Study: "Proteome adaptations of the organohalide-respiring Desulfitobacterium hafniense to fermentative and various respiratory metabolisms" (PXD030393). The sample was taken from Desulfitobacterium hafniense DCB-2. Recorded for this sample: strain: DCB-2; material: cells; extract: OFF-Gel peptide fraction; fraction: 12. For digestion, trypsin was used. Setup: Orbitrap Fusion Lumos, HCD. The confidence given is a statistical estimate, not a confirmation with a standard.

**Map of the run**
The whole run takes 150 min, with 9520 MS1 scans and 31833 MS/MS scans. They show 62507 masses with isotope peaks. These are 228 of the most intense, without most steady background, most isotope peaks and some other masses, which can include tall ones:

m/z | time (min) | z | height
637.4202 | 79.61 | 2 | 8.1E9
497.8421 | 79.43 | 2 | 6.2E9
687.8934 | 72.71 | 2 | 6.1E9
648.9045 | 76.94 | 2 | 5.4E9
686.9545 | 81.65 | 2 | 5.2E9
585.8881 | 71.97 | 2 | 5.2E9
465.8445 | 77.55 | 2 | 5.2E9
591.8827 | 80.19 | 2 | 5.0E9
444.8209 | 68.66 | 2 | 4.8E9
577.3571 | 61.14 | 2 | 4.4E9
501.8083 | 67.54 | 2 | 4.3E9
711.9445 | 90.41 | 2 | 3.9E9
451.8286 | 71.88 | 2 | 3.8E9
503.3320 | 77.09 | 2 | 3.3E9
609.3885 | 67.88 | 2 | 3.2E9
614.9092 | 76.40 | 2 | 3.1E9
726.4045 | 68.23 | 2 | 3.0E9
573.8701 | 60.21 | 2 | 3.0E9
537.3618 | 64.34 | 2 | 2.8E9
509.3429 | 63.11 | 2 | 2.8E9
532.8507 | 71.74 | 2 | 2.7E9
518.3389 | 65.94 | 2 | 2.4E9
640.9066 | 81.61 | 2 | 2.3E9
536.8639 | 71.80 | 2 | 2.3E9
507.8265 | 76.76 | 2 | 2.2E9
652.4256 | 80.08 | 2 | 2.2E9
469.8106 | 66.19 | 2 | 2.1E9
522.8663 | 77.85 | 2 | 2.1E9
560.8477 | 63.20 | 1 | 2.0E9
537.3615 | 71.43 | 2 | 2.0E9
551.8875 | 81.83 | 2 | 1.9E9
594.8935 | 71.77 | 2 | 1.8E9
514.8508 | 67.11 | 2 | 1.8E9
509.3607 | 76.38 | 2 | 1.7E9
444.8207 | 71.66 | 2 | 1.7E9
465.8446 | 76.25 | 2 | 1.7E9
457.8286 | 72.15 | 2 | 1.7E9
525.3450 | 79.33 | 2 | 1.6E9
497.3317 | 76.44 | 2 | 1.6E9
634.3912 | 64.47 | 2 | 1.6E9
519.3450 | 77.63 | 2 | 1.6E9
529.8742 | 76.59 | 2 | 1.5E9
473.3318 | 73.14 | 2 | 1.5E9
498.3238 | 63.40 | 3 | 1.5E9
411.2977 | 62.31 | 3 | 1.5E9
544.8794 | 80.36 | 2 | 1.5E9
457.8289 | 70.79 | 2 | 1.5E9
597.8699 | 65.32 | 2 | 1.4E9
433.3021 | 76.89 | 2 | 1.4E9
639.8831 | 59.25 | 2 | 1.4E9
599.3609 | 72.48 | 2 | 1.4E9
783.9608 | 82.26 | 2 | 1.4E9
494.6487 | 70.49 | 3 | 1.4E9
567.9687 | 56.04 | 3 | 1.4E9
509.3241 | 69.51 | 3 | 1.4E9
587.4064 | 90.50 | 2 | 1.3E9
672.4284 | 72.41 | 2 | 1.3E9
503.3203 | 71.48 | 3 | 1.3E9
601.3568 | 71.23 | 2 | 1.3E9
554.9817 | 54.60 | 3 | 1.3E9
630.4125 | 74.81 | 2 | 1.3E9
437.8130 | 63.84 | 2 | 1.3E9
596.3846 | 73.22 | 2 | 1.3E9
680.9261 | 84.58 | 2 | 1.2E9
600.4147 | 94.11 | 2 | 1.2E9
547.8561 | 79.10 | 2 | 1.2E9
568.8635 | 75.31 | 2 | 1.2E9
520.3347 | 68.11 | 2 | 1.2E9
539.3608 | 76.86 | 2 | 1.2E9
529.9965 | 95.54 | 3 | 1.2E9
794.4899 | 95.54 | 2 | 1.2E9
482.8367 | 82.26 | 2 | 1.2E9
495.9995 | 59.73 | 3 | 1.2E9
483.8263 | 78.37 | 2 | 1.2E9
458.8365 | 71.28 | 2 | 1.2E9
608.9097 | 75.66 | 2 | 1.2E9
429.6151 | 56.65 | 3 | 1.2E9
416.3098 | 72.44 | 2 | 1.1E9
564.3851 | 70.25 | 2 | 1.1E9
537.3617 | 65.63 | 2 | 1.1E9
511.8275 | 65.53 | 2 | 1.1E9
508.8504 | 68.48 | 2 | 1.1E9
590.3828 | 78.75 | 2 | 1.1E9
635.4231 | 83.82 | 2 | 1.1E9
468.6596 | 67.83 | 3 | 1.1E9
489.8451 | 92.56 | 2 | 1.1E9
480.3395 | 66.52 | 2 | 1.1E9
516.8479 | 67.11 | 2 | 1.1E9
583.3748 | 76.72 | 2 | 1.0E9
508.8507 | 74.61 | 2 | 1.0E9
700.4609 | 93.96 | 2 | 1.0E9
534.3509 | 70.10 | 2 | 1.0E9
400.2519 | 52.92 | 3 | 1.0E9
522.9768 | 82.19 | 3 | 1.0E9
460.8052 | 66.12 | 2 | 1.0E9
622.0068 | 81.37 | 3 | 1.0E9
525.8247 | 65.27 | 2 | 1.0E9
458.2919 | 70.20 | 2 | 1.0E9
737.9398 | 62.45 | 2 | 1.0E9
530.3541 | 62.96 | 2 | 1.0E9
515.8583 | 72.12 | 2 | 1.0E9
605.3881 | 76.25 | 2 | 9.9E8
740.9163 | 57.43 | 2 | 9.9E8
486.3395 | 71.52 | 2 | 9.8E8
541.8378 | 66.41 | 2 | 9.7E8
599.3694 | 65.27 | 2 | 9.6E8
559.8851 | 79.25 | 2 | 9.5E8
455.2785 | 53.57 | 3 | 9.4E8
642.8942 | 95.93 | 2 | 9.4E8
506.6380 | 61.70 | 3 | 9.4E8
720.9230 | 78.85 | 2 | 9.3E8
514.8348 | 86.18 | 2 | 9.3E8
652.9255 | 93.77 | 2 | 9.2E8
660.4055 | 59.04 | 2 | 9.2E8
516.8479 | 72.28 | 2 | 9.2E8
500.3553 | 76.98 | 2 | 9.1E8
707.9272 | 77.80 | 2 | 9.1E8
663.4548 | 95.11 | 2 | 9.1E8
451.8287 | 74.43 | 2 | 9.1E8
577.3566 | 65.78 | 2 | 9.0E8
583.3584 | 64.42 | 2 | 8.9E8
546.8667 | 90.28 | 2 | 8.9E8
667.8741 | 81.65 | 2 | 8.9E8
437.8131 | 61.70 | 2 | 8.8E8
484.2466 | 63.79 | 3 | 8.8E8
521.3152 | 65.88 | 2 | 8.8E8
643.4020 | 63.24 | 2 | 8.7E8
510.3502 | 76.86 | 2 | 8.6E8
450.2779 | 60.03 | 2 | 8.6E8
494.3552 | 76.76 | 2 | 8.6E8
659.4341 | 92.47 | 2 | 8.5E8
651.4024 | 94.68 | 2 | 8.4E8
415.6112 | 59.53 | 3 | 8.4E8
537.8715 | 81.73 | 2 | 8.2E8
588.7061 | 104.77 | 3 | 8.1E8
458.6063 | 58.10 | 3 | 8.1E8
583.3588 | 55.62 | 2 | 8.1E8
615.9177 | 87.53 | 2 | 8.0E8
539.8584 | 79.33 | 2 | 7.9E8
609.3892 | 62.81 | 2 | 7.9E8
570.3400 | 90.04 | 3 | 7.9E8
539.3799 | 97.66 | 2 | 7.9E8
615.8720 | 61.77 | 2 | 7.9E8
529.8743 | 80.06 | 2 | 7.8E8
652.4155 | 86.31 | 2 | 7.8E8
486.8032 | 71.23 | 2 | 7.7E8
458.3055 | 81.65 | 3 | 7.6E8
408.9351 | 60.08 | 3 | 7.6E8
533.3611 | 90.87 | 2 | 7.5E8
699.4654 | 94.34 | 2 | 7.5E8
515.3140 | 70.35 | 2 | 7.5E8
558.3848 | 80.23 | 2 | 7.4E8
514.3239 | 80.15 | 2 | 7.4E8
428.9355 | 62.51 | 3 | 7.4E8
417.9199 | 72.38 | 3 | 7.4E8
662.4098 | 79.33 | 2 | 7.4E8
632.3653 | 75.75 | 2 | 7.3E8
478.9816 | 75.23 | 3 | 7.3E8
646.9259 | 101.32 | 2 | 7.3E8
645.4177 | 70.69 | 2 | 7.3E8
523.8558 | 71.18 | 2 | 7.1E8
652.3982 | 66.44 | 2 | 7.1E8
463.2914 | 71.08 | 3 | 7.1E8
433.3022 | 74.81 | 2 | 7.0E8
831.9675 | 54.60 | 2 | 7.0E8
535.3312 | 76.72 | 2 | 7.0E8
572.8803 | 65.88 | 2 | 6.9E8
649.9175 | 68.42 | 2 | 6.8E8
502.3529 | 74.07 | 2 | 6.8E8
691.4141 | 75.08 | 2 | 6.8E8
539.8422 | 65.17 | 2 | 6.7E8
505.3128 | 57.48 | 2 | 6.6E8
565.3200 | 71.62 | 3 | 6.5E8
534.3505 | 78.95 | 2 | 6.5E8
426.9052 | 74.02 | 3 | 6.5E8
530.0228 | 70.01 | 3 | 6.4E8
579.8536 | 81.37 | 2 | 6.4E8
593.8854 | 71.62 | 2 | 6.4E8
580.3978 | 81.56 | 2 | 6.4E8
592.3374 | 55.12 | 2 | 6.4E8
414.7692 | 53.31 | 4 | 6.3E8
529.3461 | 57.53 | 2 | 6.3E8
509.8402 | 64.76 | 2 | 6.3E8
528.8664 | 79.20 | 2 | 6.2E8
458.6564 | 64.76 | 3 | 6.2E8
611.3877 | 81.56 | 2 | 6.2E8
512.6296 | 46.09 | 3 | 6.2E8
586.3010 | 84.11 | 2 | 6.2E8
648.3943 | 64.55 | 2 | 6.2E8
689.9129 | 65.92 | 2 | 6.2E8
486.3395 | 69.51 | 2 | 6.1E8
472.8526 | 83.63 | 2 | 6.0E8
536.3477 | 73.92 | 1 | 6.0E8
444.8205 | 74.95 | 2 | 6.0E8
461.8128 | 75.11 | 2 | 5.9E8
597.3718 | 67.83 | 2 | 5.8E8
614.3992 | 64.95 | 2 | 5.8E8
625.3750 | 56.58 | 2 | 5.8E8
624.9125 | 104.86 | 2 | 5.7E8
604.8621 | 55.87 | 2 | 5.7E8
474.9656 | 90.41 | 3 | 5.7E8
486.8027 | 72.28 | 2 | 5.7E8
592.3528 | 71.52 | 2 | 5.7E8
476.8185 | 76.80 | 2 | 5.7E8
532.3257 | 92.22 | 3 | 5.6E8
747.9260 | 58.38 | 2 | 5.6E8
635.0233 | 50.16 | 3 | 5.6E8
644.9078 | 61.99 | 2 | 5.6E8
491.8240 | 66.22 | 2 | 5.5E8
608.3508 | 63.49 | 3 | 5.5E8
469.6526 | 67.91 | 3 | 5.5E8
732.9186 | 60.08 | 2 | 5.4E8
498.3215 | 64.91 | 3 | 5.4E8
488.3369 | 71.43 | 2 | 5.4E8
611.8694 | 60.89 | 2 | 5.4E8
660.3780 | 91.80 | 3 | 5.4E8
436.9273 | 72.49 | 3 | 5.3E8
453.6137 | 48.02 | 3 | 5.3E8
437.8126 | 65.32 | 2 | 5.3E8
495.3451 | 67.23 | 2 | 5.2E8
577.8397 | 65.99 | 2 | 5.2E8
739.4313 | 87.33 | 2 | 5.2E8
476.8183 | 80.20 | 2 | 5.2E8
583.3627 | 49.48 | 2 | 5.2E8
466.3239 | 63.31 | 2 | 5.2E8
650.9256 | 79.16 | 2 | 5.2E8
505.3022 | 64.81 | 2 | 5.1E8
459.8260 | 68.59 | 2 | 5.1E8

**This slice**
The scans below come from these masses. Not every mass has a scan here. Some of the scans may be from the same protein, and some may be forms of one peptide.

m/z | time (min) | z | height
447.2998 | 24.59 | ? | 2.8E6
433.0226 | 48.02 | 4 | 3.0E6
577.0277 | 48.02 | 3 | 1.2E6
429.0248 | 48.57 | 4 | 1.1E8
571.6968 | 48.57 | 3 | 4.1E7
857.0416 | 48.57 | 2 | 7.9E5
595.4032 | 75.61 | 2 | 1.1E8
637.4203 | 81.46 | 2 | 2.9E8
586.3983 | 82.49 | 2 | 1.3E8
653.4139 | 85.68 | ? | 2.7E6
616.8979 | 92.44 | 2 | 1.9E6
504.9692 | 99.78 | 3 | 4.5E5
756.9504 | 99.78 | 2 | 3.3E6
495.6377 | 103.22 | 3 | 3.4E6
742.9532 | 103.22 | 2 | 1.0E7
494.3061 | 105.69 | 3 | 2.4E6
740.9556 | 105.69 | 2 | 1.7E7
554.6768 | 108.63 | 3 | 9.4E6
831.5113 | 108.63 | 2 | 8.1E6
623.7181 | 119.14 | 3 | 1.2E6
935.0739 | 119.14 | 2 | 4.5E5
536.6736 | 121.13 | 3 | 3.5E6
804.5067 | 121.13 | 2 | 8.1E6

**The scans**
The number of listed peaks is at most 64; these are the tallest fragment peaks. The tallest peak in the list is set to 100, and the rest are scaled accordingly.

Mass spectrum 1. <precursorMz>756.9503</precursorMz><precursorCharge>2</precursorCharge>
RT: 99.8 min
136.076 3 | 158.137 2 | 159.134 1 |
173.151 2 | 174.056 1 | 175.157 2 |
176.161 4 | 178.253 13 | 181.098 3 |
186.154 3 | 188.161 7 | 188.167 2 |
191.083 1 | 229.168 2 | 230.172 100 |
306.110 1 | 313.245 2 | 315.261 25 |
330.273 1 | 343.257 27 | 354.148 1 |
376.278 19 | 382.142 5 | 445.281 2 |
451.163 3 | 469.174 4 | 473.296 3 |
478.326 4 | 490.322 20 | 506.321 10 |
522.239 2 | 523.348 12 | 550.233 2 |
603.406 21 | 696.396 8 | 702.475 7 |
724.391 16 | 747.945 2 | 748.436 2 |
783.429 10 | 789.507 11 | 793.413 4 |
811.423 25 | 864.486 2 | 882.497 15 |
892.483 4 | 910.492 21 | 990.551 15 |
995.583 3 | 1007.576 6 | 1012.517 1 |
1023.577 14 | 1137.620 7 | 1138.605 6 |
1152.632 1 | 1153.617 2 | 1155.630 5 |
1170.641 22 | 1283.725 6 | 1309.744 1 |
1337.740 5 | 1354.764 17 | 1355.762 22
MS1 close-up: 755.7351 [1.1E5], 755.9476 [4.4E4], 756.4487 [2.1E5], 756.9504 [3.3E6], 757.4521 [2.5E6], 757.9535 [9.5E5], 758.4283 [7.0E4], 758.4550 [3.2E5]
ID: [TMT6plex]-IYW[Dioxidation]SVLNK[TMT6plex]
Confidence: 90%
Other possibilities: none close
Peak labels: 376.28 = y1, 490.32 = y2, 603.41 = y3, 702.48 = y4, 789.51 = y5, 1007.58 = y6, 1170.64 = y7, 343.26 = b1, 506.32 = b2, 724.39 = b3, 811.42 = b4, 910.49 = b5, 1023.58 = b6, 1137.62 = b7, 473.30 = y2-NH3, 990.55 = y6-NH3, 1152.63 = y7-H2O, 1153.62 = y7-NH3, 793.41 = b4-H2O, 892.48 = b5-H2O, 315.26 = a1, 478.33 = a2, 696.40 = a3, 783.43 = a4, 882.50 = a5, 995.58 = a6, 747.95 = parent-H2O++, 748.44 = parent-NH3++, 306.11 = internal W[Dioxidation]S, 354.15 = internal YW[Dioxidation]-CO, 382.14 = internal YW[Dioxidation], 451.16 = internal YW[Dioxidation]S-H2O, 469.17 = internal YW[Dioxidation]S, 136.08 = imm. Y, 230.17 = whole tag

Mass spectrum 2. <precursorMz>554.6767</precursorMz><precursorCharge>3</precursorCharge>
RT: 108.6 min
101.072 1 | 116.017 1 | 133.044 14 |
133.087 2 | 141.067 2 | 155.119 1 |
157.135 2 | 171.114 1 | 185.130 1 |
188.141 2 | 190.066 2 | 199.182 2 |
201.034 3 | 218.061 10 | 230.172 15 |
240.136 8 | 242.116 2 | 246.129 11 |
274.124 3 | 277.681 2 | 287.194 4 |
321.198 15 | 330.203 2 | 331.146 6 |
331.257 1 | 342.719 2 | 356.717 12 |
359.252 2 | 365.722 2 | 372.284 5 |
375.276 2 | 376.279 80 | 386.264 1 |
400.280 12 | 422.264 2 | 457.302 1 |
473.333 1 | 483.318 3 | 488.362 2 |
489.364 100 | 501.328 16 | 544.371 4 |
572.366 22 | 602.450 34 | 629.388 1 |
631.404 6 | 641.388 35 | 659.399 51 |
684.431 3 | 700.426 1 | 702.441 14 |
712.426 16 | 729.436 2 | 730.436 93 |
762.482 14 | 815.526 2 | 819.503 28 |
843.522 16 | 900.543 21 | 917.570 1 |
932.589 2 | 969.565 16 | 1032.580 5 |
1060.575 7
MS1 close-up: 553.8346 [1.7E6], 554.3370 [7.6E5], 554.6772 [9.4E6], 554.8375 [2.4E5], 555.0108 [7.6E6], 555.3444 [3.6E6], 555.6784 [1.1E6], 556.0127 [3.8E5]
ID: [TMT6plex]-GITASALGC[Carbamidomethyl]LLK[TMT6plex]
Confidence: 99%
Other possibilities: none close
Peak labels: 376.28 = y1, 489.36 = y2, 602.45 = y3, 762.48 = y4, 819.50 = y5, 932.59 = y6, 287.19 = b1, 400.28 = b2, 501.33 = b3, 572.37 = b4, 659.40 = b5, 730.44 = b6, 843.52 = b7, 900.54 = b8, 1060.58 = b9, 359.25 = y1-NH3, 483.32 = b3-H2O, 641.39 = b5-H2O, 712.43 = b6-H2O, 372.28 = a2, 473.33 = a3, 544.37 = a4, 631.40 = a5, 702.44 = a6, 815.53 = a7, 1032.58 = a9, 157.14 = internal AL-CO, 171.11 = internal LG, 185.13 = internal AL, 190.07 = internal GC[Carbamidomethyl]-CO, 218.06 = internal GC[Carbamidomethyl], 246.13 = internal C[Carbamidomethyl]L-CO, 274.12 = internal C[Carbamidomethyl]L, 331.15 = internal LGC[Carbamidomethyl], 133.04 = imm. C(cam), 230.17 = whole tag

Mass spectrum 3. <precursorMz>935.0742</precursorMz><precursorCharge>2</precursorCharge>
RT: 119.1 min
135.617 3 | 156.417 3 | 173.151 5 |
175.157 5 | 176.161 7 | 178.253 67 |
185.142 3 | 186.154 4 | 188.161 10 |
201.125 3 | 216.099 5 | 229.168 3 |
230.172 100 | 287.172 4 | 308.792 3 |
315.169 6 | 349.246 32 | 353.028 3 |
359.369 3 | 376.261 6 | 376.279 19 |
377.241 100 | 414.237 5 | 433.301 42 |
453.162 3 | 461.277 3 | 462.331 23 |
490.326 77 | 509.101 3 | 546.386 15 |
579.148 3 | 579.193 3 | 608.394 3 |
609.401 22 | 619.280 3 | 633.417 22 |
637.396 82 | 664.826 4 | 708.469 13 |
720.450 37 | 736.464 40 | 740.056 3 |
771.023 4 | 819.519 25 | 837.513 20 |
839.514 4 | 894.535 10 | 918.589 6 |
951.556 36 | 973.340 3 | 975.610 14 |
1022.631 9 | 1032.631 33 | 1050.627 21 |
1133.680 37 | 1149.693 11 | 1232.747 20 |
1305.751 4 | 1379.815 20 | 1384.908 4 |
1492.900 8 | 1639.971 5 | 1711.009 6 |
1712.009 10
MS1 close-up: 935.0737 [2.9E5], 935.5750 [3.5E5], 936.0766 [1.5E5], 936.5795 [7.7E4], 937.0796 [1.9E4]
ID: [TMT6plex]-FIFVTGGVVSSLGK[TMT6plex]
Confidence: 99%
Other possibilities: none close
Peak labels: 376.28 = y1, 433.30 = y2, 546.39 = y3, 633.42 = y4, 720.45 = y5, 819.52 = y6, 918.59 = y7, 975.61 = y8, 1032.63 = y9, 1133.68 = y10, 1232.75 = y11, 1379.82 = y12, 1492.90 = y13, 377.24 = b1, 490.33 = b2, 637.40 = b3, 736.46 = b4, 837.51 = b5, 894.54 = b6, 951.56 = b7, 1050.63 = b8, 1149.69 = b9, 1305.75 = b11-H2O, 349.25 = a1, 462.33 = a2, 609.40 = a3, 708.47 = a4, 1022.63 = a8, 201.13 = internal VT, 216.10 = internal TGG, 315.17 = internal VTGG, 461.28 = internal IFVT, 230.17 = whole tag

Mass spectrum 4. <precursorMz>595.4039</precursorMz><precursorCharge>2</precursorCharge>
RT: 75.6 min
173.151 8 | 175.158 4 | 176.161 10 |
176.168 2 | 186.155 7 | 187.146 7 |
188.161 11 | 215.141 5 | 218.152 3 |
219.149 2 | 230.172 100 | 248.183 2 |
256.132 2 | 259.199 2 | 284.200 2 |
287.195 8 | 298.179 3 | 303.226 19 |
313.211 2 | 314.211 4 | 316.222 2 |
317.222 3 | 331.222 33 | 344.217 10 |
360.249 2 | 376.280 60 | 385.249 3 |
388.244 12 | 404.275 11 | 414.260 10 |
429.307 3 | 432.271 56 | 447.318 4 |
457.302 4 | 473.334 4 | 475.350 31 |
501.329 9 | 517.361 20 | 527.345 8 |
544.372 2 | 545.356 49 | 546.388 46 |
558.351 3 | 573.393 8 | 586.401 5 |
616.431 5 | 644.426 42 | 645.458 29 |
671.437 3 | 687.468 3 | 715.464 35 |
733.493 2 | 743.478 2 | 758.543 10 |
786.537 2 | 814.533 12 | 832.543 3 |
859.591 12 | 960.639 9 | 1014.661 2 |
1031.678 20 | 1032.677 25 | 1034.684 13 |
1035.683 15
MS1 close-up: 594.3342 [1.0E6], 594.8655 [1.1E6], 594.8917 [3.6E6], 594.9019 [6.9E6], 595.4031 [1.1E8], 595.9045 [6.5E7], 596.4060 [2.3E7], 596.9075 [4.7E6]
ID: [TMT6plex]-TTIVAVK[TMT6plex]
Confidence: 99%
Other possibilities: none close
Peak labels: 376.28 = y1, 475.35 = y2, 546.39 = y3, 645.46 = y4, 758.54 = y5, 859.59 = y6, 331.22 = b1, 432.27 = b2, 545.36 = b3, 644.43 = b4, 715.46 = b5, 814.53 = b6, 414.26 = b2-H2O, 527.35 = b3-H2O, 303.23 = a1, 404.28 = a2, 517.36 = a3, 616.43 = a4, 687.47 = a5, 786.54 = a6, 586.40 = parent-H2O++, 187.15 = internal TI-CO, 215.14 = internal TI, 284.20 = internal IVA, 314.21 = internal TIV, 385.25 = internal TIVA, 230.17 = whole tag

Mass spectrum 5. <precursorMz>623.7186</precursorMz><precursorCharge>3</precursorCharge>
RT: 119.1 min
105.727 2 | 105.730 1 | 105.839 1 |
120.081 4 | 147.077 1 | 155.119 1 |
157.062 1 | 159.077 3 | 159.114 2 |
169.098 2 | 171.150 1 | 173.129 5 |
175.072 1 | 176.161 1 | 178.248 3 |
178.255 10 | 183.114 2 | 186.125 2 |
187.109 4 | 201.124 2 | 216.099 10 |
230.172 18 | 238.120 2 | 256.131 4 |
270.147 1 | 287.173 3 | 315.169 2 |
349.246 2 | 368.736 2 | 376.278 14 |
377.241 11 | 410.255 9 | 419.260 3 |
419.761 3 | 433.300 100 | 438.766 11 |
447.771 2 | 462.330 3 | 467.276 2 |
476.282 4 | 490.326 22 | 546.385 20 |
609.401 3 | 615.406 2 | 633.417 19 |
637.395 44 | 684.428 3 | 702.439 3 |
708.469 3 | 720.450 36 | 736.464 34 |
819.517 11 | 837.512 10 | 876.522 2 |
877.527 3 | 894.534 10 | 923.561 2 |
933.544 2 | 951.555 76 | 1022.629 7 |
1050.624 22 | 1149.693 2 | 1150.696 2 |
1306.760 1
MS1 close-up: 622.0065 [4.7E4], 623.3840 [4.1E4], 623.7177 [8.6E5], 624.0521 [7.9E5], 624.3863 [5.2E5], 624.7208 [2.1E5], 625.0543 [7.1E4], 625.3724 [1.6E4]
The same neutral mass as scan 3, in a different charge state and at about the same time. Shared peaks include that scan's b8, b9, y1, y2, y3, y4, y5 and y6.
ID: [TMT6plex]-FIFVTGGVVSSLGK[TMT6plex]
Confidence: 99%
Other possibilities: none close
Peak labels: 376.28 = y1, 433.30 = y2, 546.39 = y3, 633.42 = y4, 720.45 = y5, 819.52 = y6, 377.24 = b1, 490.33 = b2, 637.40 = b3, 736.46 = b4, 837.51 = b5, 894.53 = b6, 951.56 = b7, 1050.62 = b8, 1149.69 = b9, 615.41 = y4-H2O, 702.44 = y5-H2O, 876.52 = b6-H2O, 933.54 = b7-H2O, 349.25 = a1, 462.33 = a2, 609.40 = a3, 708.47 = a4, 923.56 = a7, 1022.63 = a8, 147.08 = internal SS-CO, 157.06 = internal SS-H2O, 159.08 = internal TG, 159.11 = internal VS-CO, 169.10 = internal VS-H2O, 173.13 = internal VT-CO, 175.07 = internal SS, 183.11 = internal VT-H2O, 187.11 = internal VS, 201.12 = internal VT, 216.10 = internal TGG, 315.17 = internal VTGG, 120.08 = imm. F, 230.17 = whole tag, 1150.70 = b9 13C

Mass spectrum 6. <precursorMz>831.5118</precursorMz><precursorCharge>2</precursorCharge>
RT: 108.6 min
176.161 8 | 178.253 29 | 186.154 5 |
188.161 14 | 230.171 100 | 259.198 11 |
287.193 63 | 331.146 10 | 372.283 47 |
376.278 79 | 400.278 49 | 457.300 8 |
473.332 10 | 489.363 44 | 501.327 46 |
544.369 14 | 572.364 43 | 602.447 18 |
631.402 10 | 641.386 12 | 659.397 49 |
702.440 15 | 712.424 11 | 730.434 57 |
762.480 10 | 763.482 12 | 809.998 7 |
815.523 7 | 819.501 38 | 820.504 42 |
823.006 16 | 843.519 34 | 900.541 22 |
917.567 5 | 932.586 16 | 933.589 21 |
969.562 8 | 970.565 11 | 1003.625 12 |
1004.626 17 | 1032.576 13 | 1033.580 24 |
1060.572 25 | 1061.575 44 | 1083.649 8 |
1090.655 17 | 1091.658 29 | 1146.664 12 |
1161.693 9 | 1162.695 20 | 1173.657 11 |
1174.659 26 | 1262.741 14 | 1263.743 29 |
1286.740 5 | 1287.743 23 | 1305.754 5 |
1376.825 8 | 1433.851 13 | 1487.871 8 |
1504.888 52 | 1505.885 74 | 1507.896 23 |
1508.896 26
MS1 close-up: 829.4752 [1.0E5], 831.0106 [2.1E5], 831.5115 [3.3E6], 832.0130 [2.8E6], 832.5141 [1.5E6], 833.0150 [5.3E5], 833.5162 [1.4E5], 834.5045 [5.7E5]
The same neutral mass as scan 2, at another charge and at about the same time. Shared peaks include that scan's b8, b9, y1, y2, y3, y4, y5 and y6.
ID: [TMT6plex]-GITASALGC[Carbamidomethyl]LLK[TMT6plex]
Confidence: 99%
Other possibilities: none close
Peak labels: 376.28 = y1, 489.36 = y2, 602.45 = y3, 762.48 = y4, 819.50 = y5, 932.59 = y6, 1003.63 = y7, 1090.66 = y8, 1161.69 = y9, 1262.74 = y10, 287.19 = b1, 400.28 = b2, 501.33 = b3, 572.36 = b4, 659.40 = b5, 730.43 = b6, 843.52 = b7, 900.54 = b8, 1060.57 = b9, 1173.66 = b10, 1286.74 = b11, 641.39 = b5-H2O, 712.42 = b6-H2O, 259.20 = a1, 372.28 = a2, 473.33 = a3, 544.37 = a4, 631.40 = a5, 702.44 = a6, 815.52 = a7, 1032.58 = a9, 331.15 = internal LGC[Carbamidomethyl], 230.17 = whole tag

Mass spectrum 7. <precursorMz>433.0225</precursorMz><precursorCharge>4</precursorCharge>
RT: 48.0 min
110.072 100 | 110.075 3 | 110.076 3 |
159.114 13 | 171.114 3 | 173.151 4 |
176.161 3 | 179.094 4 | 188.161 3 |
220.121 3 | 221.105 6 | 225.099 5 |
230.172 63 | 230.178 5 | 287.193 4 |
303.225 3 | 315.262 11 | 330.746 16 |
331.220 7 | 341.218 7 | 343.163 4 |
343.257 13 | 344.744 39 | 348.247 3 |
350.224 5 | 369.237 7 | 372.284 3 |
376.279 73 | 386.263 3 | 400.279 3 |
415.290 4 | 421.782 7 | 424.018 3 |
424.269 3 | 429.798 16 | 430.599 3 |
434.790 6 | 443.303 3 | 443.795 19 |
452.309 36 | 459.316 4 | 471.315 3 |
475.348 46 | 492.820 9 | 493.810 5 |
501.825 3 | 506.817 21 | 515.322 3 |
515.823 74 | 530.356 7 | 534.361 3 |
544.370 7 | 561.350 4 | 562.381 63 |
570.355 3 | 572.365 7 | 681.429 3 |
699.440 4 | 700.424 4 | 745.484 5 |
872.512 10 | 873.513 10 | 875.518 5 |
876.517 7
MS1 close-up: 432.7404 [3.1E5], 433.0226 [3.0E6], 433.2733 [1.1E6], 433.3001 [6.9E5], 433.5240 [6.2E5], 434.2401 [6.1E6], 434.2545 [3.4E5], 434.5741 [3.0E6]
ID: [TMT6plex]-TK[TMT6plex]P[Oxidation]TQHSVK[TMT6plex]
Confidence: 65%
Other possibilities: something else - 35%
Peak labels: 376.28 = y1, 475.35 = y2, 562.38 = y3, 699.44 = y4, 350.22 = y4++, 331.22 = b1, 344.74 = b2++, 515.82 = b5++, 544.37 = y3-H2O, 681.43 = y4-H2O, 341.22 = y4-H2O++, 506.82 = b5-H2O++, 303.23 = a1, 225.10 = internal HS, 343.16 = internal P[Oxidation]TQ, 471.32 = internal K[TMT6plex]P[Oxidation], 572.37 = internal K[TMT6plex]P[Oxidation]T, 700.42 = internal K[TMT6plex]P[Oxidation]TQ, 110.07 = imm. H, 230.17 = whole tag

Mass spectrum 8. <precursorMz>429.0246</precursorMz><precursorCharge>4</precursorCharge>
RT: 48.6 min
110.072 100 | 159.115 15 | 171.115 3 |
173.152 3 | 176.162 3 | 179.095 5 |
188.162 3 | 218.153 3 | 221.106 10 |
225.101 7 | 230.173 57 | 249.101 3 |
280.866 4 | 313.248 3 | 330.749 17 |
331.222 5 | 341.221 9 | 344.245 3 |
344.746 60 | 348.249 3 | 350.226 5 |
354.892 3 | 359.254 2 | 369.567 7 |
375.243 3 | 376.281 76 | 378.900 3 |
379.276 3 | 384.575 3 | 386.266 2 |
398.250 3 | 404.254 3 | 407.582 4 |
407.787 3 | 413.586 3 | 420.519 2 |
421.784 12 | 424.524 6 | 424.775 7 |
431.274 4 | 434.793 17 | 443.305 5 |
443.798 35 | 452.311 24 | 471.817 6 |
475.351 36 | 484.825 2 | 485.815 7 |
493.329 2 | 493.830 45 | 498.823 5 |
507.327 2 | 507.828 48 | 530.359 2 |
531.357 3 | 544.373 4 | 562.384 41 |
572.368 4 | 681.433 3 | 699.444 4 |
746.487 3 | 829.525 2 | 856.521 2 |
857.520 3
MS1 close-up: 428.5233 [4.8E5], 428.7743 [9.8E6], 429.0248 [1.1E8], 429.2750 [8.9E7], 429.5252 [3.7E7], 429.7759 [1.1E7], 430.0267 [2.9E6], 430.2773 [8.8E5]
ID: [TMT6plex]-TK[TMT6plex]PTQHSVK[TMT6plex]
Confidence: 99%
Other possibilities: none close
Peak labels: 376.28 = y1, 475.35 = y2, 562.38 = y3, 699.44 = y4, 350.23 = y4++, 331.22 = b1, 344.75 = b2++, 443.80 = b4++, 507.83 = b5++, 384.58 = b6+++, 413.59 = b7+++, 359.25 = y1-NH3, 544.37 = y3-H2O, 681.43 = y4-H2O, 341.22 = y4-H2O++, 434.79 = b4-H2O++, 498.82 = b5-H2O++, 424.52 = parent-H2O++++, 424.78 = parent-NH3++++, 225.10 = internal HS, 110.07 = imm. H, 230.17 = whole tag

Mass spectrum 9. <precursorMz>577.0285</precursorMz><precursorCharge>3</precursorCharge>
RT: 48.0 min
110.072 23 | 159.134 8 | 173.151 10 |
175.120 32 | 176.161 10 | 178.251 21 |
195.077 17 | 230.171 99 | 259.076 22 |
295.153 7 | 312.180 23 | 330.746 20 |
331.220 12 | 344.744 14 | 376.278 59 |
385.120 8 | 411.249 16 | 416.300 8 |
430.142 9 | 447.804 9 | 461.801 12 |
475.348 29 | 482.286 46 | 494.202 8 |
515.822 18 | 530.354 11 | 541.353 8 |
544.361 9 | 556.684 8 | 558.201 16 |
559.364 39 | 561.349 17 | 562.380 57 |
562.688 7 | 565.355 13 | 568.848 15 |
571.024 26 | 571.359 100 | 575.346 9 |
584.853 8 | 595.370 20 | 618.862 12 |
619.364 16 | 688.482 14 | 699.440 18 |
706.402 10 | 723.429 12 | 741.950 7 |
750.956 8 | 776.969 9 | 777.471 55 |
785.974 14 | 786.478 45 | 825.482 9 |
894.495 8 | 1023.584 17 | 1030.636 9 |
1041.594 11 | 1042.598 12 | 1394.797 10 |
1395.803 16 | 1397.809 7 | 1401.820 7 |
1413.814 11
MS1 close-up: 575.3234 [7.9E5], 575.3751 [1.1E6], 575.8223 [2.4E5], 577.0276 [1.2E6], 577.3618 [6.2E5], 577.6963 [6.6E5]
Relative to scan 8, the neutral mass is about 15.99 Da heavier. The peaks in common include that scan's b1, b2++, y1, y2, y3 and y4. Moved by the same mass, divided by the ion's charge: scan 8's b5++ to 515.82.
ID: [TMT6plex]-TK[TMT6plex]P[Oxidation]TQHSVK[TMT6plex]
Confidence: 70%
Other possibilities: something else - 30%
Peak labels: 376.28 = y1, 475.35 = y2, 562.38 = y3, 699.44 = y4, 1041.59 = y7, 331.22 = b1, 688.48 = b2, 344.74 = b2++, 1030.64 = b5, 515.82 = b5++, 1023.58 = y7-H2O, 575.35 = b6-H2O++, 618.86 = b7-H2O++, 571.02 = parent-H2O+++, 110.07 = imm. H, 230.17 = whole tag, 619.36 = b7-H2O++ 13C, 1042.60 = y7 13C

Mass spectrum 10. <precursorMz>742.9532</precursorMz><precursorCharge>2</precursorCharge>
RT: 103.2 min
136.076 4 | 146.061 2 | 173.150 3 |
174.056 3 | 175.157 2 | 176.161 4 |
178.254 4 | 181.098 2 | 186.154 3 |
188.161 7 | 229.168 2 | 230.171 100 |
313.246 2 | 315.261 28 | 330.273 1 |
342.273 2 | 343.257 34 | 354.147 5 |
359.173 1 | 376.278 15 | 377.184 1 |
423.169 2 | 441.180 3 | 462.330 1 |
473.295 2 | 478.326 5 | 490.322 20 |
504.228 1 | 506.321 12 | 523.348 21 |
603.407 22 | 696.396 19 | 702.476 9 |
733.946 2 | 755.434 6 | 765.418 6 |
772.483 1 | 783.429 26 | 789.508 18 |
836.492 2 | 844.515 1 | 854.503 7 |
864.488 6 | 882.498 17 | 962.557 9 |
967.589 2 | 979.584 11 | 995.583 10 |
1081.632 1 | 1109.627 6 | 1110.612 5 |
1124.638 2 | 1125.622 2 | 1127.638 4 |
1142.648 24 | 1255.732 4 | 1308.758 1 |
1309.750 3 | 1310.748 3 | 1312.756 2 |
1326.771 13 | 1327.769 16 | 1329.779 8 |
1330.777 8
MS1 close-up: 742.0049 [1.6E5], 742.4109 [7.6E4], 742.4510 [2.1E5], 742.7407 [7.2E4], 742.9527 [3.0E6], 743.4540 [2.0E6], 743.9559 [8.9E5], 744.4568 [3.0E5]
Relative to scan 1, this peptide measures about 27.99 Da lighter. Shared peaks include scan 1's b1, b2, y1, y2, y3, y4 and y5. Shifted by that mass: scan 1's b3 to 696.40, b4 to 783.43, b5 to 882.50, b6 to 995.58, b7 to 1109.63.
ID: [TMT6plex]-IYW[Trp->Kynurenin]SVLNK[TMT6plex]
Confidence: 90%
Other possibilities: none close
Peak labels: 376.28 = y1, 490.32 = y2, 603.41 = y3, 702.48 = y4, 789.51 = y5, 979.58 = y6, 1142.65 = y7, 343.26 = b1, 506.32 = b2, 696.40 = b3, 783.43 = b4, 882.50 = b5, 995.58 = b6, 1109.63 = b7, 473.30 = y2-NH3, 772.48 = y5-NH3, 962.56 = y6-NH3, 1124.64 = y7-H2O, 1125.62 = y7-NH3, 765.42 = b4-H2O, 864.49 = b5-H2O, 315.26 = a1, 478.33 = a2, 755.43 = a4, 854.50 = a5, 967.59 = a6, 1081.63 = a7, 733.95 = parent-H2O++, 354.15 = internal YW[Trp->Kynurenin], 359.17 = internal W[Trp->Kynurenin]SV-H2O, 377.18 = internal W[Trp->Kynurenin]SV, 423.17 = internal YW[Trp->Kynurenin]S-H2O, 441.18 = internal YW[Trp->Kynurenin]S, 136.08 = imm. Y, 230.17 = whole tag

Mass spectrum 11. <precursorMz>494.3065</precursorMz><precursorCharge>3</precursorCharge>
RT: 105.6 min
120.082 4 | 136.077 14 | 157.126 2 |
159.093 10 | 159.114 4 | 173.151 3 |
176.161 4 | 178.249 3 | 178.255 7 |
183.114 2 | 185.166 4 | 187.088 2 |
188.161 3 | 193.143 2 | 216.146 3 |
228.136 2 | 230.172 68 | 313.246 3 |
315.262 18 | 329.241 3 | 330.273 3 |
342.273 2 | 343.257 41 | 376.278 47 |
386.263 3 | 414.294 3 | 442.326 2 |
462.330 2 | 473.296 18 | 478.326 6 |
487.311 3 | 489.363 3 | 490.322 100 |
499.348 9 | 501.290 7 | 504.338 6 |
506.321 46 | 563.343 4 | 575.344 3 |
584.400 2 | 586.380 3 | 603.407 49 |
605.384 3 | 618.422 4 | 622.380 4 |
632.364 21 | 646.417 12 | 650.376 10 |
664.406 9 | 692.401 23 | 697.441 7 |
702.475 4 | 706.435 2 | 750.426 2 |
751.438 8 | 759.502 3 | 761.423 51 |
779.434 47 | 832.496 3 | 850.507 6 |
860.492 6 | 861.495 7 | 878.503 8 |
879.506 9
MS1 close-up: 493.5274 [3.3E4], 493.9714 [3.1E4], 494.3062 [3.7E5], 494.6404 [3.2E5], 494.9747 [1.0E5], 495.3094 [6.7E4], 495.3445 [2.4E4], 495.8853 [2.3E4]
Compared with scan 10, the neutral mass is about 3.99 Da lighter. Recurring here: that scan's b1, b2, y1, y2, y3 and y4. Moved by the same mass: scan 10's b3 to 692.40, b4 to 779.43, b5 to 878.50.
ID: [TMT6plex]-IYWSVLNK[TMT6plex]
Confidence: 99%
Other possibilities: none close
Peak labels: 376.28 = y1, 490.32 = y2, 603.41 = y3, 702.48 = y4, 343.26 = b1, 506.32 = b2, 692.40 = b3, 779.43 = b4, 878.50 = b5, 473.30 = y2-NH3, 586.38 = y3-NH3, 761.42 = b4-H2O, 860.49 = b5-H2O, 315.26 = a1, 478.33 = a2, 664.41 = a3, 751.44 = a4, 850.51 = a5, 228.14 = internal LN, 136.08 = imm. Y, 159.09 = imm. W, 230.17 = whole tag, 861.50 = b5-H2O 13C

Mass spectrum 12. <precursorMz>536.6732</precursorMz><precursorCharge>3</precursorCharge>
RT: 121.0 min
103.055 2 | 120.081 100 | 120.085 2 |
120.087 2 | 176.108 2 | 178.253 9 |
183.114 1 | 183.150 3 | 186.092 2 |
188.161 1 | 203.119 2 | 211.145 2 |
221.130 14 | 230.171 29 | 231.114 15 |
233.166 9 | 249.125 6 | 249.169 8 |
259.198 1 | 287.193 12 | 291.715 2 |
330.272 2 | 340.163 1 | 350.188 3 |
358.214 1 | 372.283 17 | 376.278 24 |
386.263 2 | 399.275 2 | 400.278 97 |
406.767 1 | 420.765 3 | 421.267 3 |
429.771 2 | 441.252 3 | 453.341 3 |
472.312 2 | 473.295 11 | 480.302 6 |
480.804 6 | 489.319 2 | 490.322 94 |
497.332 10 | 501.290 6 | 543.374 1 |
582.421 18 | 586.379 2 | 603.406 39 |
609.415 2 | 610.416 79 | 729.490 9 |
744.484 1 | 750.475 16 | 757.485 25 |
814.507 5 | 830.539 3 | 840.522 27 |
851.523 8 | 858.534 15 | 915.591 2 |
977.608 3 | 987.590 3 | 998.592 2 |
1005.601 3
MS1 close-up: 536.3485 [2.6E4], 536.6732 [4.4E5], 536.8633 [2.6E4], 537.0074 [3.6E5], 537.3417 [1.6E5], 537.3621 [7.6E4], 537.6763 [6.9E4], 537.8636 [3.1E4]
ID: [TMT6plex]-GIPIFTFINK[TMT6plex]
Confidence: 99%
Other possibilities: none close
Peak labels: 376.28 = y1, 490.32 = y2, 603.41 = y3, 750.48 = y4, 851.52 = y5, 998.59 = y6, 287.19 = b1, 400.28 = b2, 497.33 = b3, 610.42 = b4, 757.49 = b5, 858.53 = b6, 1005.60 = b7, 472.31 = y2-H2O, 473.30 = y2-NH3, 586.38 = y3-NH3, 840.52 = b6-H2O, 987.59 = b7-H2O, 259.20 = a1, 372.28 = a2, 582.42 = a4, 729.49 = a5, 830.54 = a6, 977.61 = a7, 183.15 = internal IP-CO, 211.15 = internal IP, 221.13 = internal FT-CO, 231.11 = internal FT-H2O, 249.13 = internal FT, 358.21 = internal PIF, 120.08 = imm. F, 230.17 = whole tag

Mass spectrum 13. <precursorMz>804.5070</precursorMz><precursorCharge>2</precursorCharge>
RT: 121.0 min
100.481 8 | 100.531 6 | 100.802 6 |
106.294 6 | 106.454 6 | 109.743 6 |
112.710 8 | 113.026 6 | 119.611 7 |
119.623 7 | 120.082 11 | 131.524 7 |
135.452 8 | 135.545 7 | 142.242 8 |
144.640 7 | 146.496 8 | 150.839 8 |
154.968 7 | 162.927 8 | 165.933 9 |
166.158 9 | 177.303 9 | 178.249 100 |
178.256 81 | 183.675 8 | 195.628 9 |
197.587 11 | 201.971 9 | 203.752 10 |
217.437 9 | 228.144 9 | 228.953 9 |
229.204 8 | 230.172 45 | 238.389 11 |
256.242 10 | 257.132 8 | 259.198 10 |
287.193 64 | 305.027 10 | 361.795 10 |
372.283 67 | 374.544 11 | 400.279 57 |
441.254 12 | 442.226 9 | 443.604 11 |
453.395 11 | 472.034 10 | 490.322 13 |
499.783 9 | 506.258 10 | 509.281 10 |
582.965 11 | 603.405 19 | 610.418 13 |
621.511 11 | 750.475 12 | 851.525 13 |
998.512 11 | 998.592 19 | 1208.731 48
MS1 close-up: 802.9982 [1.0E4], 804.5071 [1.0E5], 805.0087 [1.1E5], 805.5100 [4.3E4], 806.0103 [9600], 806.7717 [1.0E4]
Same neutral mass as scan 12, in a different charge state and at about the same time. Shared peaks include that scan's b1, b2, b4, y2, y3, y4, y5 and y6.
ID: [TMT6plex]-GIPIFTFINK[TMT6plex]
Confidence: 99%
Other possibilities: none close
Peak labels: 490.32 = y2, 603.41 = y3, 750.48 = y4, 851.53 = y5, 998.59 = y6, 1208.73 = y8, 287.19 = b1, 400.28 = b2, 610.42 = b4, 259.20 = a1, 372.28 = a2, 509.28 = internal IFTF, 120.08 = imm. F, 230.17 = whole tag

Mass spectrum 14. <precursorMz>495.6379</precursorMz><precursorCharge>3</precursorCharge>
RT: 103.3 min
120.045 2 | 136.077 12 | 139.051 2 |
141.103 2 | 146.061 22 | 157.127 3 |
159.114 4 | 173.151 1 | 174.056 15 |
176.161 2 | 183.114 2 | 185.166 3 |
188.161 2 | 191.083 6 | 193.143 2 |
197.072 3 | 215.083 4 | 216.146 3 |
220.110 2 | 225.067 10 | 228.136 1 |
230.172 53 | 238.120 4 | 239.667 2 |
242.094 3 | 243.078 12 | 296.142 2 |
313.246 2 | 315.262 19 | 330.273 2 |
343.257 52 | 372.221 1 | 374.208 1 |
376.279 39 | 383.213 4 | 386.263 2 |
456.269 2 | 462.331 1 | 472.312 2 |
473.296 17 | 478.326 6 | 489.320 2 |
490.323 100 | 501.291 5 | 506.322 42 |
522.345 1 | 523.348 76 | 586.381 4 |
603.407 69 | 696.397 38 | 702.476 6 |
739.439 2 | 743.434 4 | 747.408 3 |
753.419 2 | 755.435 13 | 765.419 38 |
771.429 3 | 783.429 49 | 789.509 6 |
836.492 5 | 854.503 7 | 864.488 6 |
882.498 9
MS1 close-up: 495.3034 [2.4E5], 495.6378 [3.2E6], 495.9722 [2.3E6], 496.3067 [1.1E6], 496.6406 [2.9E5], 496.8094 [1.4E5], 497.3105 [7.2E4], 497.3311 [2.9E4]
The same neutral mass as scan 10, at another charge and at about the same time. The peaks in common include scan 10's b3, b4, b5, y1, y2, y3, y4 and y5.
ID: [TMT6plex]-IYW[Trp->Kynurenin]SVLNK[TMT6plex]
Confidence: 90%
Other possibilities: none close
Peak labels: 376.28 = y1, 490.32 = y2, 603.41 = y3, 702.48 = y4, 789.51 = y5, 343.26 = b1, 506.32 = b2, 696.40 = b3, 783.43 = b4, 882.50 = b5, 472.31 = y2-H2O, 473.30 = y2-NH3, 586.38 = y3-NH3, 765.42 = b4-H2O, 864.49 = b5-H2O, 315.26 = a1, 478.33 = a2, 755.44 = a4, 854.50 = a5, 228.14 = internal LN, 136.08 = imm. Y, 230.17 = whole tag

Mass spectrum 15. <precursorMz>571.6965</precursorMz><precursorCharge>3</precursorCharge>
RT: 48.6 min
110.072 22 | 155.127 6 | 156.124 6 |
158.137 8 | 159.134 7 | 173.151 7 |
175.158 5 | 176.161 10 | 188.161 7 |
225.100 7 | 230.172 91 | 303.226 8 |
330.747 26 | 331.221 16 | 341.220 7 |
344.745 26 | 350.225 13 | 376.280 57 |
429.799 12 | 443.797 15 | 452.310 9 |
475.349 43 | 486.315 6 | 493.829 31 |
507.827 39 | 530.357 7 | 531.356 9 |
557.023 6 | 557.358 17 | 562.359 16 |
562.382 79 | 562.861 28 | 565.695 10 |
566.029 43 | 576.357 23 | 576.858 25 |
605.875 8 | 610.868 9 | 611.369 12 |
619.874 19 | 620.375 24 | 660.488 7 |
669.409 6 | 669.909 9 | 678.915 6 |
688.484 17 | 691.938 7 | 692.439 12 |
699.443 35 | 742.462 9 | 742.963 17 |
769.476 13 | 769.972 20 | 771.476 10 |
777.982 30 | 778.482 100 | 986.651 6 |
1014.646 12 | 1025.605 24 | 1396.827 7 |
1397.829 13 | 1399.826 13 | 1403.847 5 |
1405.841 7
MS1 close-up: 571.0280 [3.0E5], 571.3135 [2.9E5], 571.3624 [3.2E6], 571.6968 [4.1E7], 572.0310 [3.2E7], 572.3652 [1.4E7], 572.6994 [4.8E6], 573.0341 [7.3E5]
Same neutral mass as scan 8, in a different charge state and at about the same time. The peaks in common include that scan's b2++, b4++, b5++, y1, y2, y3, y4 and y4++.
ID: [TMT6plex]-TK[TMT6plex]PTQHSVK[TMT6plex]
Confidence: 99%
Other possibilities: none close
Peak labels: 376.28 = y1, 475.35 = y2, 562.38 = y3, 699.44 = y4, 350.23 = y4++, 1025.61 = y7, 691.94 = y8++, 331.22 = b1, 688.48 = b2, 344.75 = b2++, 443.80 = b4++, 1014.65 = b5, 507.83 = b5++, 576.36 = b6++, 619.87 = b7++, 669.41 = b8++, 341.22 = y4-H2O++, 610.87 = b7-H2O++, 303.23 = a1, 660.49 = a2, 986.65 = a5, 565.70 = parent-H2O+++, 566.03 = parent-NH3+++, 225.10 = internal HS, 110.07 = imm. H, 230.17 = whole tag, 576.86 = b6++ 13C, 611.37 = b7-H2O++ 13C, 620.38 = b7++ 13C, 669.91 = b8++ 13C

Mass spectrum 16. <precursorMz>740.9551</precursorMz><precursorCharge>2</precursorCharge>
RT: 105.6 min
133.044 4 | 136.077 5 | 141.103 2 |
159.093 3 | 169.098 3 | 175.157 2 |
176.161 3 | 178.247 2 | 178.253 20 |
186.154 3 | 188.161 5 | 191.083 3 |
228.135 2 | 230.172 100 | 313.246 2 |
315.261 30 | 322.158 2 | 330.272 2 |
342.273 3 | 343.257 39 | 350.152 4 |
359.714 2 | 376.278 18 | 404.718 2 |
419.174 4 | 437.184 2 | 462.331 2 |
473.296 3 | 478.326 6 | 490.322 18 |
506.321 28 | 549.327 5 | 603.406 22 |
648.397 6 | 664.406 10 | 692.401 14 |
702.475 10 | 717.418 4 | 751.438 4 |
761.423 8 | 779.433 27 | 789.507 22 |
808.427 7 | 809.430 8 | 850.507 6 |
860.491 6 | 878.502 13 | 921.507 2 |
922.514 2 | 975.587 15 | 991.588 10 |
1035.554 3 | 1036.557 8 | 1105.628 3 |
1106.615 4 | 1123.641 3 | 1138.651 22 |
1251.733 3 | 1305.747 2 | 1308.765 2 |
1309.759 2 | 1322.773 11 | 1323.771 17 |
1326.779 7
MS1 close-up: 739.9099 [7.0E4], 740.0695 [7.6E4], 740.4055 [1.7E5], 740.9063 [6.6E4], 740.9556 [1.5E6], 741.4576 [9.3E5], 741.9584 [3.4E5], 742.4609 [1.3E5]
Same neutral mass as scan 11, at another charge and at about the same time. Recurring here: scan 11's b2, b3, b4, b5, y1, y2, y3 and y4.
ID: [TMT6plex]-IYWSVLNK[TMT6plex]
Confidence: 99%
Other possibilities: none close
Peak labels: 376.28 = y1, 490.32 = y2, 603.41 = y3, 702.48 = y4, 789.51 = y5, 975.59 = y6, 1138.65 = y7, 343.26 = b1, 506.32 = b2, 692.40 = b3, 779.43 = b4, 878.50 = b5, 991.59 = b6, 1105.63 = b7, 473.30 = y2-NH3, 761.42 = b4-H2O, 860.49 = b5-H2O, 315.26 = a1, 478.33 = a2, 664.41 = a3, 751.44 = a4, 850.51 = a5, 228.14 = internal LN, 322.16 = internal YW-CO, 350.15 = internal YW, 419.17 = internal YWS-H2O, 437.18 = internal YWS, 136.08 = imm. Y, 159.09 = imm. W, 230.17 = whole tag

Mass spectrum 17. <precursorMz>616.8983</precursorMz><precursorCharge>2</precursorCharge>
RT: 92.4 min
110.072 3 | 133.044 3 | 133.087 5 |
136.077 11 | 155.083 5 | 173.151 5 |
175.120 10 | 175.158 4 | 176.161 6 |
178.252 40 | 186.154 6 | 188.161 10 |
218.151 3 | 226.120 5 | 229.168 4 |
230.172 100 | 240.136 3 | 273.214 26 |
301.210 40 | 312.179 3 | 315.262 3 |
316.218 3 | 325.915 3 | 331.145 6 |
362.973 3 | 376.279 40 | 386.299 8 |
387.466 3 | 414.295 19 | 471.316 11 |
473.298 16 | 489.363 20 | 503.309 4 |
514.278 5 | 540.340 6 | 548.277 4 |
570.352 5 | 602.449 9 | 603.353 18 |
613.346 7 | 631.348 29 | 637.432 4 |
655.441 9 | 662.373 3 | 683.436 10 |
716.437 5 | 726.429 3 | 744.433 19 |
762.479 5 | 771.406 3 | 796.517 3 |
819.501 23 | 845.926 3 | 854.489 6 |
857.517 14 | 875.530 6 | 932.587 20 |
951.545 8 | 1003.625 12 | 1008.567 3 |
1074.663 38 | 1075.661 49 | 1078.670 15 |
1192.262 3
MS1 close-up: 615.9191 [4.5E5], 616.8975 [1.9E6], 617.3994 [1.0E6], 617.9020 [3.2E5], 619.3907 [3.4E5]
Relative to scan 2, the neutral mass is about 429.23 Da lighter. Recurring here: scan 2's y1, y2, y3, y4, y5 and y6. Shifted by that mass: that scan's b6 to 301.21 (b1 here), b7 to 414.30 (b2 here), b8 to 471.32 (b3 here), b9 to 631.35 (b4 here).
ID: [TMT6plex]-ALGC[Carbamidomethyl]LLK[TMT6plex]
Confidence: 99%
Other possibilities: none close
Peak labels: 376.28 = y1, 489.36 = y2, 602.45 = y3, 762.48 = y4, 819.50 = y5, 932.59 = y6, 301.21 = b1, 414.30 = b2, 471.32 = b3, 631.35 = b4, 744.43 = b5, 857.52 = b6, 726.43 = b5-H2O, 273.21 = a1, 386.30 = a2, 603.35 = a4, 716.44 = a5, 331.15 = internal LGC[Carbamidomethyl], 133.04 = imm. C(cam), 230.17 = whole tag

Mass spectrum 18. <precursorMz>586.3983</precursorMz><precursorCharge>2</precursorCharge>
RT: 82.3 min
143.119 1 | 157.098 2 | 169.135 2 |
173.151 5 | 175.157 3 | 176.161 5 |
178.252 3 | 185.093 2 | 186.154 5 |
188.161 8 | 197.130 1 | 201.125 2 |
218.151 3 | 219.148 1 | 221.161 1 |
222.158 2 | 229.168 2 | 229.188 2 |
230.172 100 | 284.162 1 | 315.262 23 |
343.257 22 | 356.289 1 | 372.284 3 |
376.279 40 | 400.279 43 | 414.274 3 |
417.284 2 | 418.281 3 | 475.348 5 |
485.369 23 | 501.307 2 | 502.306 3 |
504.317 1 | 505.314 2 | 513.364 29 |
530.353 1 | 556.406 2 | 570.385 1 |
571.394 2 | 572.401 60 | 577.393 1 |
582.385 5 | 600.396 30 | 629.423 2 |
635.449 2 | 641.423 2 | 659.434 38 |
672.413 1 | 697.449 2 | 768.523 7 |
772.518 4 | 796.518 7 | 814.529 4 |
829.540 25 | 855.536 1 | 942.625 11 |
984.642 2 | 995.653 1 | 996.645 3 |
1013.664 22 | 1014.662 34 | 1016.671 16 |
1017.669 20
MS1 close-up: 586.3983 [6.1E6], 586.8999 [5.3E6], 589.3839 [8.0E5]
ID: [TMT6plex]-LGISPVK[TMT6plex]
Confidence: 99%
Other possibilities: none close
Peak labels: 376.28 = y1, 475.35 = y2, 572.40 = y3, 659.43 = y4, 772.52 = y5, 829.54 = y6, 343.26 = b1, 400.28 = b2, 513.36 = b3, 600.40 = b4, 697.45 = b5, 796.52 = b6, 641.42 = y4-H2O, 582.39 = b4-H2O, 315.26 = a1, 372.28 = a2, 485.37 = a3, 768.52 = a6, 577.39 = parent-H2O++, 157.10 = internal SP-CO, 169.14 = internal PV-CO, 185.09 = internal SP, 197.13 = internal PV, 201.13 = internal IS, 284.16 = internal SPV, 230.17 = whole tag

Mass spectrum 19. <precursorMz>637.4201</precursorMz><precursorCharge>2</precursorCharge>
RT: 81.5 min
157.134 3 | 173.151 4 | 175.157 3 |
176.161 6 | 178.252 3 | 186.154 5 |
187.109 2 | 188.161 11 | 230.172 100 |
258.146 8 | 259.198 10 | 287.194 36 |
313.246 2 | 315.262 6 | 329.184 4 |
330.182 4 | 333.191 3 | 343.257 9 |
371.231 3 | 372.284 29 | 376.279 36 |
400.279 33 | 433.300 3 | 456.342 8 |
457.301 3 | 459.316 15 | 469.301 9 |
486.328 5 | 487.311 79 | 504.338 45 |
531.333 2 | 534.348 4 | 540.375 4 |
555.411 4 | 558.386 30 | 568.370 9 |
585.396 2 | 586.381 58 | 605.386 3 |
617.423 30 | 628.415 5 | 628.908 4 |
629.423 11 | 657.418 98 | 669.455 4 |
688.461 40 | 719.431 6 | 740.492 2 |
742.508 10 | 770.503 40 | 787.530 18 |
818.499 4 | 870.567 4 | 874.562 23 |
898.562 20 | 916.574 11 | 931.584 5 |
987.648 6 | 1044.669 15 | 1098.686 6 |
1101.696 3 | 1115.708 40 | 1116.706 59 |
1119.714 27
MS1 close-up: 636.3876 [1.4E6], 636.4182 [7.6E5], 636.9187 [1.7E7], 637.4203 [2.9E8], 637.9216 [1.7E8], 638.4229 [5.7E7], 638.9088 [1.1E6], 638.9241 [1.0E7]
ID: [TMT6plex]-GLSVAIQK[TMT6plex]
Confidence: 98%
Other possibilities: none close
Peak labels: 376.28 = y1, 504.34 = y2, 617.42 = y3, 688.46 = y4, 787.53 = y5, 874.56 = y6, 987.65 = y7, 287.19 = b1, 400.28 = b2, 487.31 = b3, 586.38 = b4, 657.42 = b5, 770.50 = b6, 898.56 = b7, 486.33 = y2-H2O, 469.30 = b3-H2O, 568.37 = b4-H2O, 259.20 = a1, 372.28 = a2, 459.32 = a3, 558.39 = a4, 629.42 = a5, 742.51 = a6, 870.57 = a7, 628.42 = parent-H2O++, 628.91 = parent-NH3++, 187.11 = internal SV, 258.15 = internal SVA, 371.23 = internal LSVA, 230.17 = whole tag

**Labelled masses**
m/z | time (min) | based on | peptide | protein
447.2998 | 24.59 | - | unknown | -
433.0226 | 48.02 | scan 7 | [TMT6plex]-TK[TMT6plex]P[Oxidation]TQHSVK[TMT6plex] (uncertain) | pyrG, if the peptide is right
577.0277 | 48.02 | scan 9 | [TMT6plex]-TK[TMT6plex]P[Oxidation]TQHSVK[TMT6plex] (uncertain) | pyrG, if the peptide is right
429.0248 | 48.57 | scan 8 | [TMT6plex]-TK[TMT6plex]PTQHSVK[TMT6plex] | pyrG
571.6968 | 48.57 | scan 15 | [TMT6plex]-TK[TMT6plex]PTQHSVK[TMT6plex] | pyrG
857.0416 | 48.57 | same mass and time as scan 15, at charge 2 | [TMT6plex]-TK[TMT6plex]PTQHSVK[TMT6plex] | pyrG
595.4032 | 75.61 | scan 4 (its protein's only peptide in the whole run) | [TMT6plex]-TTIVAVK[TMT6plex] | hslV (rests on one peptide)
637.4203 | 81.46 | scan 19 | [TMT6plex]-GLSVAIQK[TMT6plex] | pyrG
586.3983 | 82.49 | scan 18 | [TMT6plex]-LGISPVK[TMT6plex] | pyrG
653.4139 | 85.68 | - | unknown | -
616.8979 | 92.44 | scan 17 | [TMT6plex]-ALGC[Carbamidomethyl]LLK[TMT6plex] | pyrG
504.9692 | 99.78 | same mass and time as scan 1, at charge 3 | [TMT6plex]-IYW[Dioxidation]SVLNK[TMT6plex] | pyrG
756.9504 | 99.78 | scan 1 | [TMT6plex]-IYW[Dioxidation]SVLNK[TMT6plex] | pyrG
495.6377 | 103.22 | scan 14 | [TMT6plex]-IYW[Trp->Kynurenin]SVLNK[TMT6plex] | pyrG
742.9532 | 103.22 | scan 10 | [TMT6plex]-IYW[Trp->Kynurenin]SVLNK[TMT6plex] | pyrG
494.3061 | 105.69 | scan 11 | [TMT6plex]-IYWSVLNK[TMT6plex] | pyrG
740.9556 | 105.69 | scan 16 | [TMT6plex]-IYWSVLNK[TMT6plex] | pyrG
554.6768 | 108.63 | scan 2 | [TMT6plex]-GITASALGC[Carbamidomethyl]LLK[TMT6plex] | pyrG
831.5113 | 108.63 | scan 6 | [TMT6plex]-GITASALGC[Carbamidomethyl]LLK[TMT6plex] | pyrG
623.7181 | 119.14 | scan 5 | [TMT6plex]-FIFVTGGVVSSLGK[TMT6plex] | pyrG
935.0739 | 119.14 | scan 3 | [TMT6plex]-FIFVTGGVVSSLGK[TMT6plex] | pyrG
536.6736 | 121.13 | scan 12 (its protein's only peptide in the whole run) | [TMT6plex]-GIPIFTFINK[TMT6plex] | prfC (rests on one peptide)
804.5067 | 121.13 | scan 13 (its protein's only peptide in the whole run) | [TMT6plex]-GIPIFTFINK[TMT6plex] | prfC (rests on one peptide)

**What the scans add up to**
- Scans 1, 2, 3, 5, 6, 8, 10, 11, 14, 15, 16, 17, 18 and 19: 7 peptides of CTP synthase (pyrG, Q24MK9). These scans cover residues 4-29, 32-39, 94-101, 189-197 and 433-439 of its 532 residues. Scans 7 and 9 may belong here too.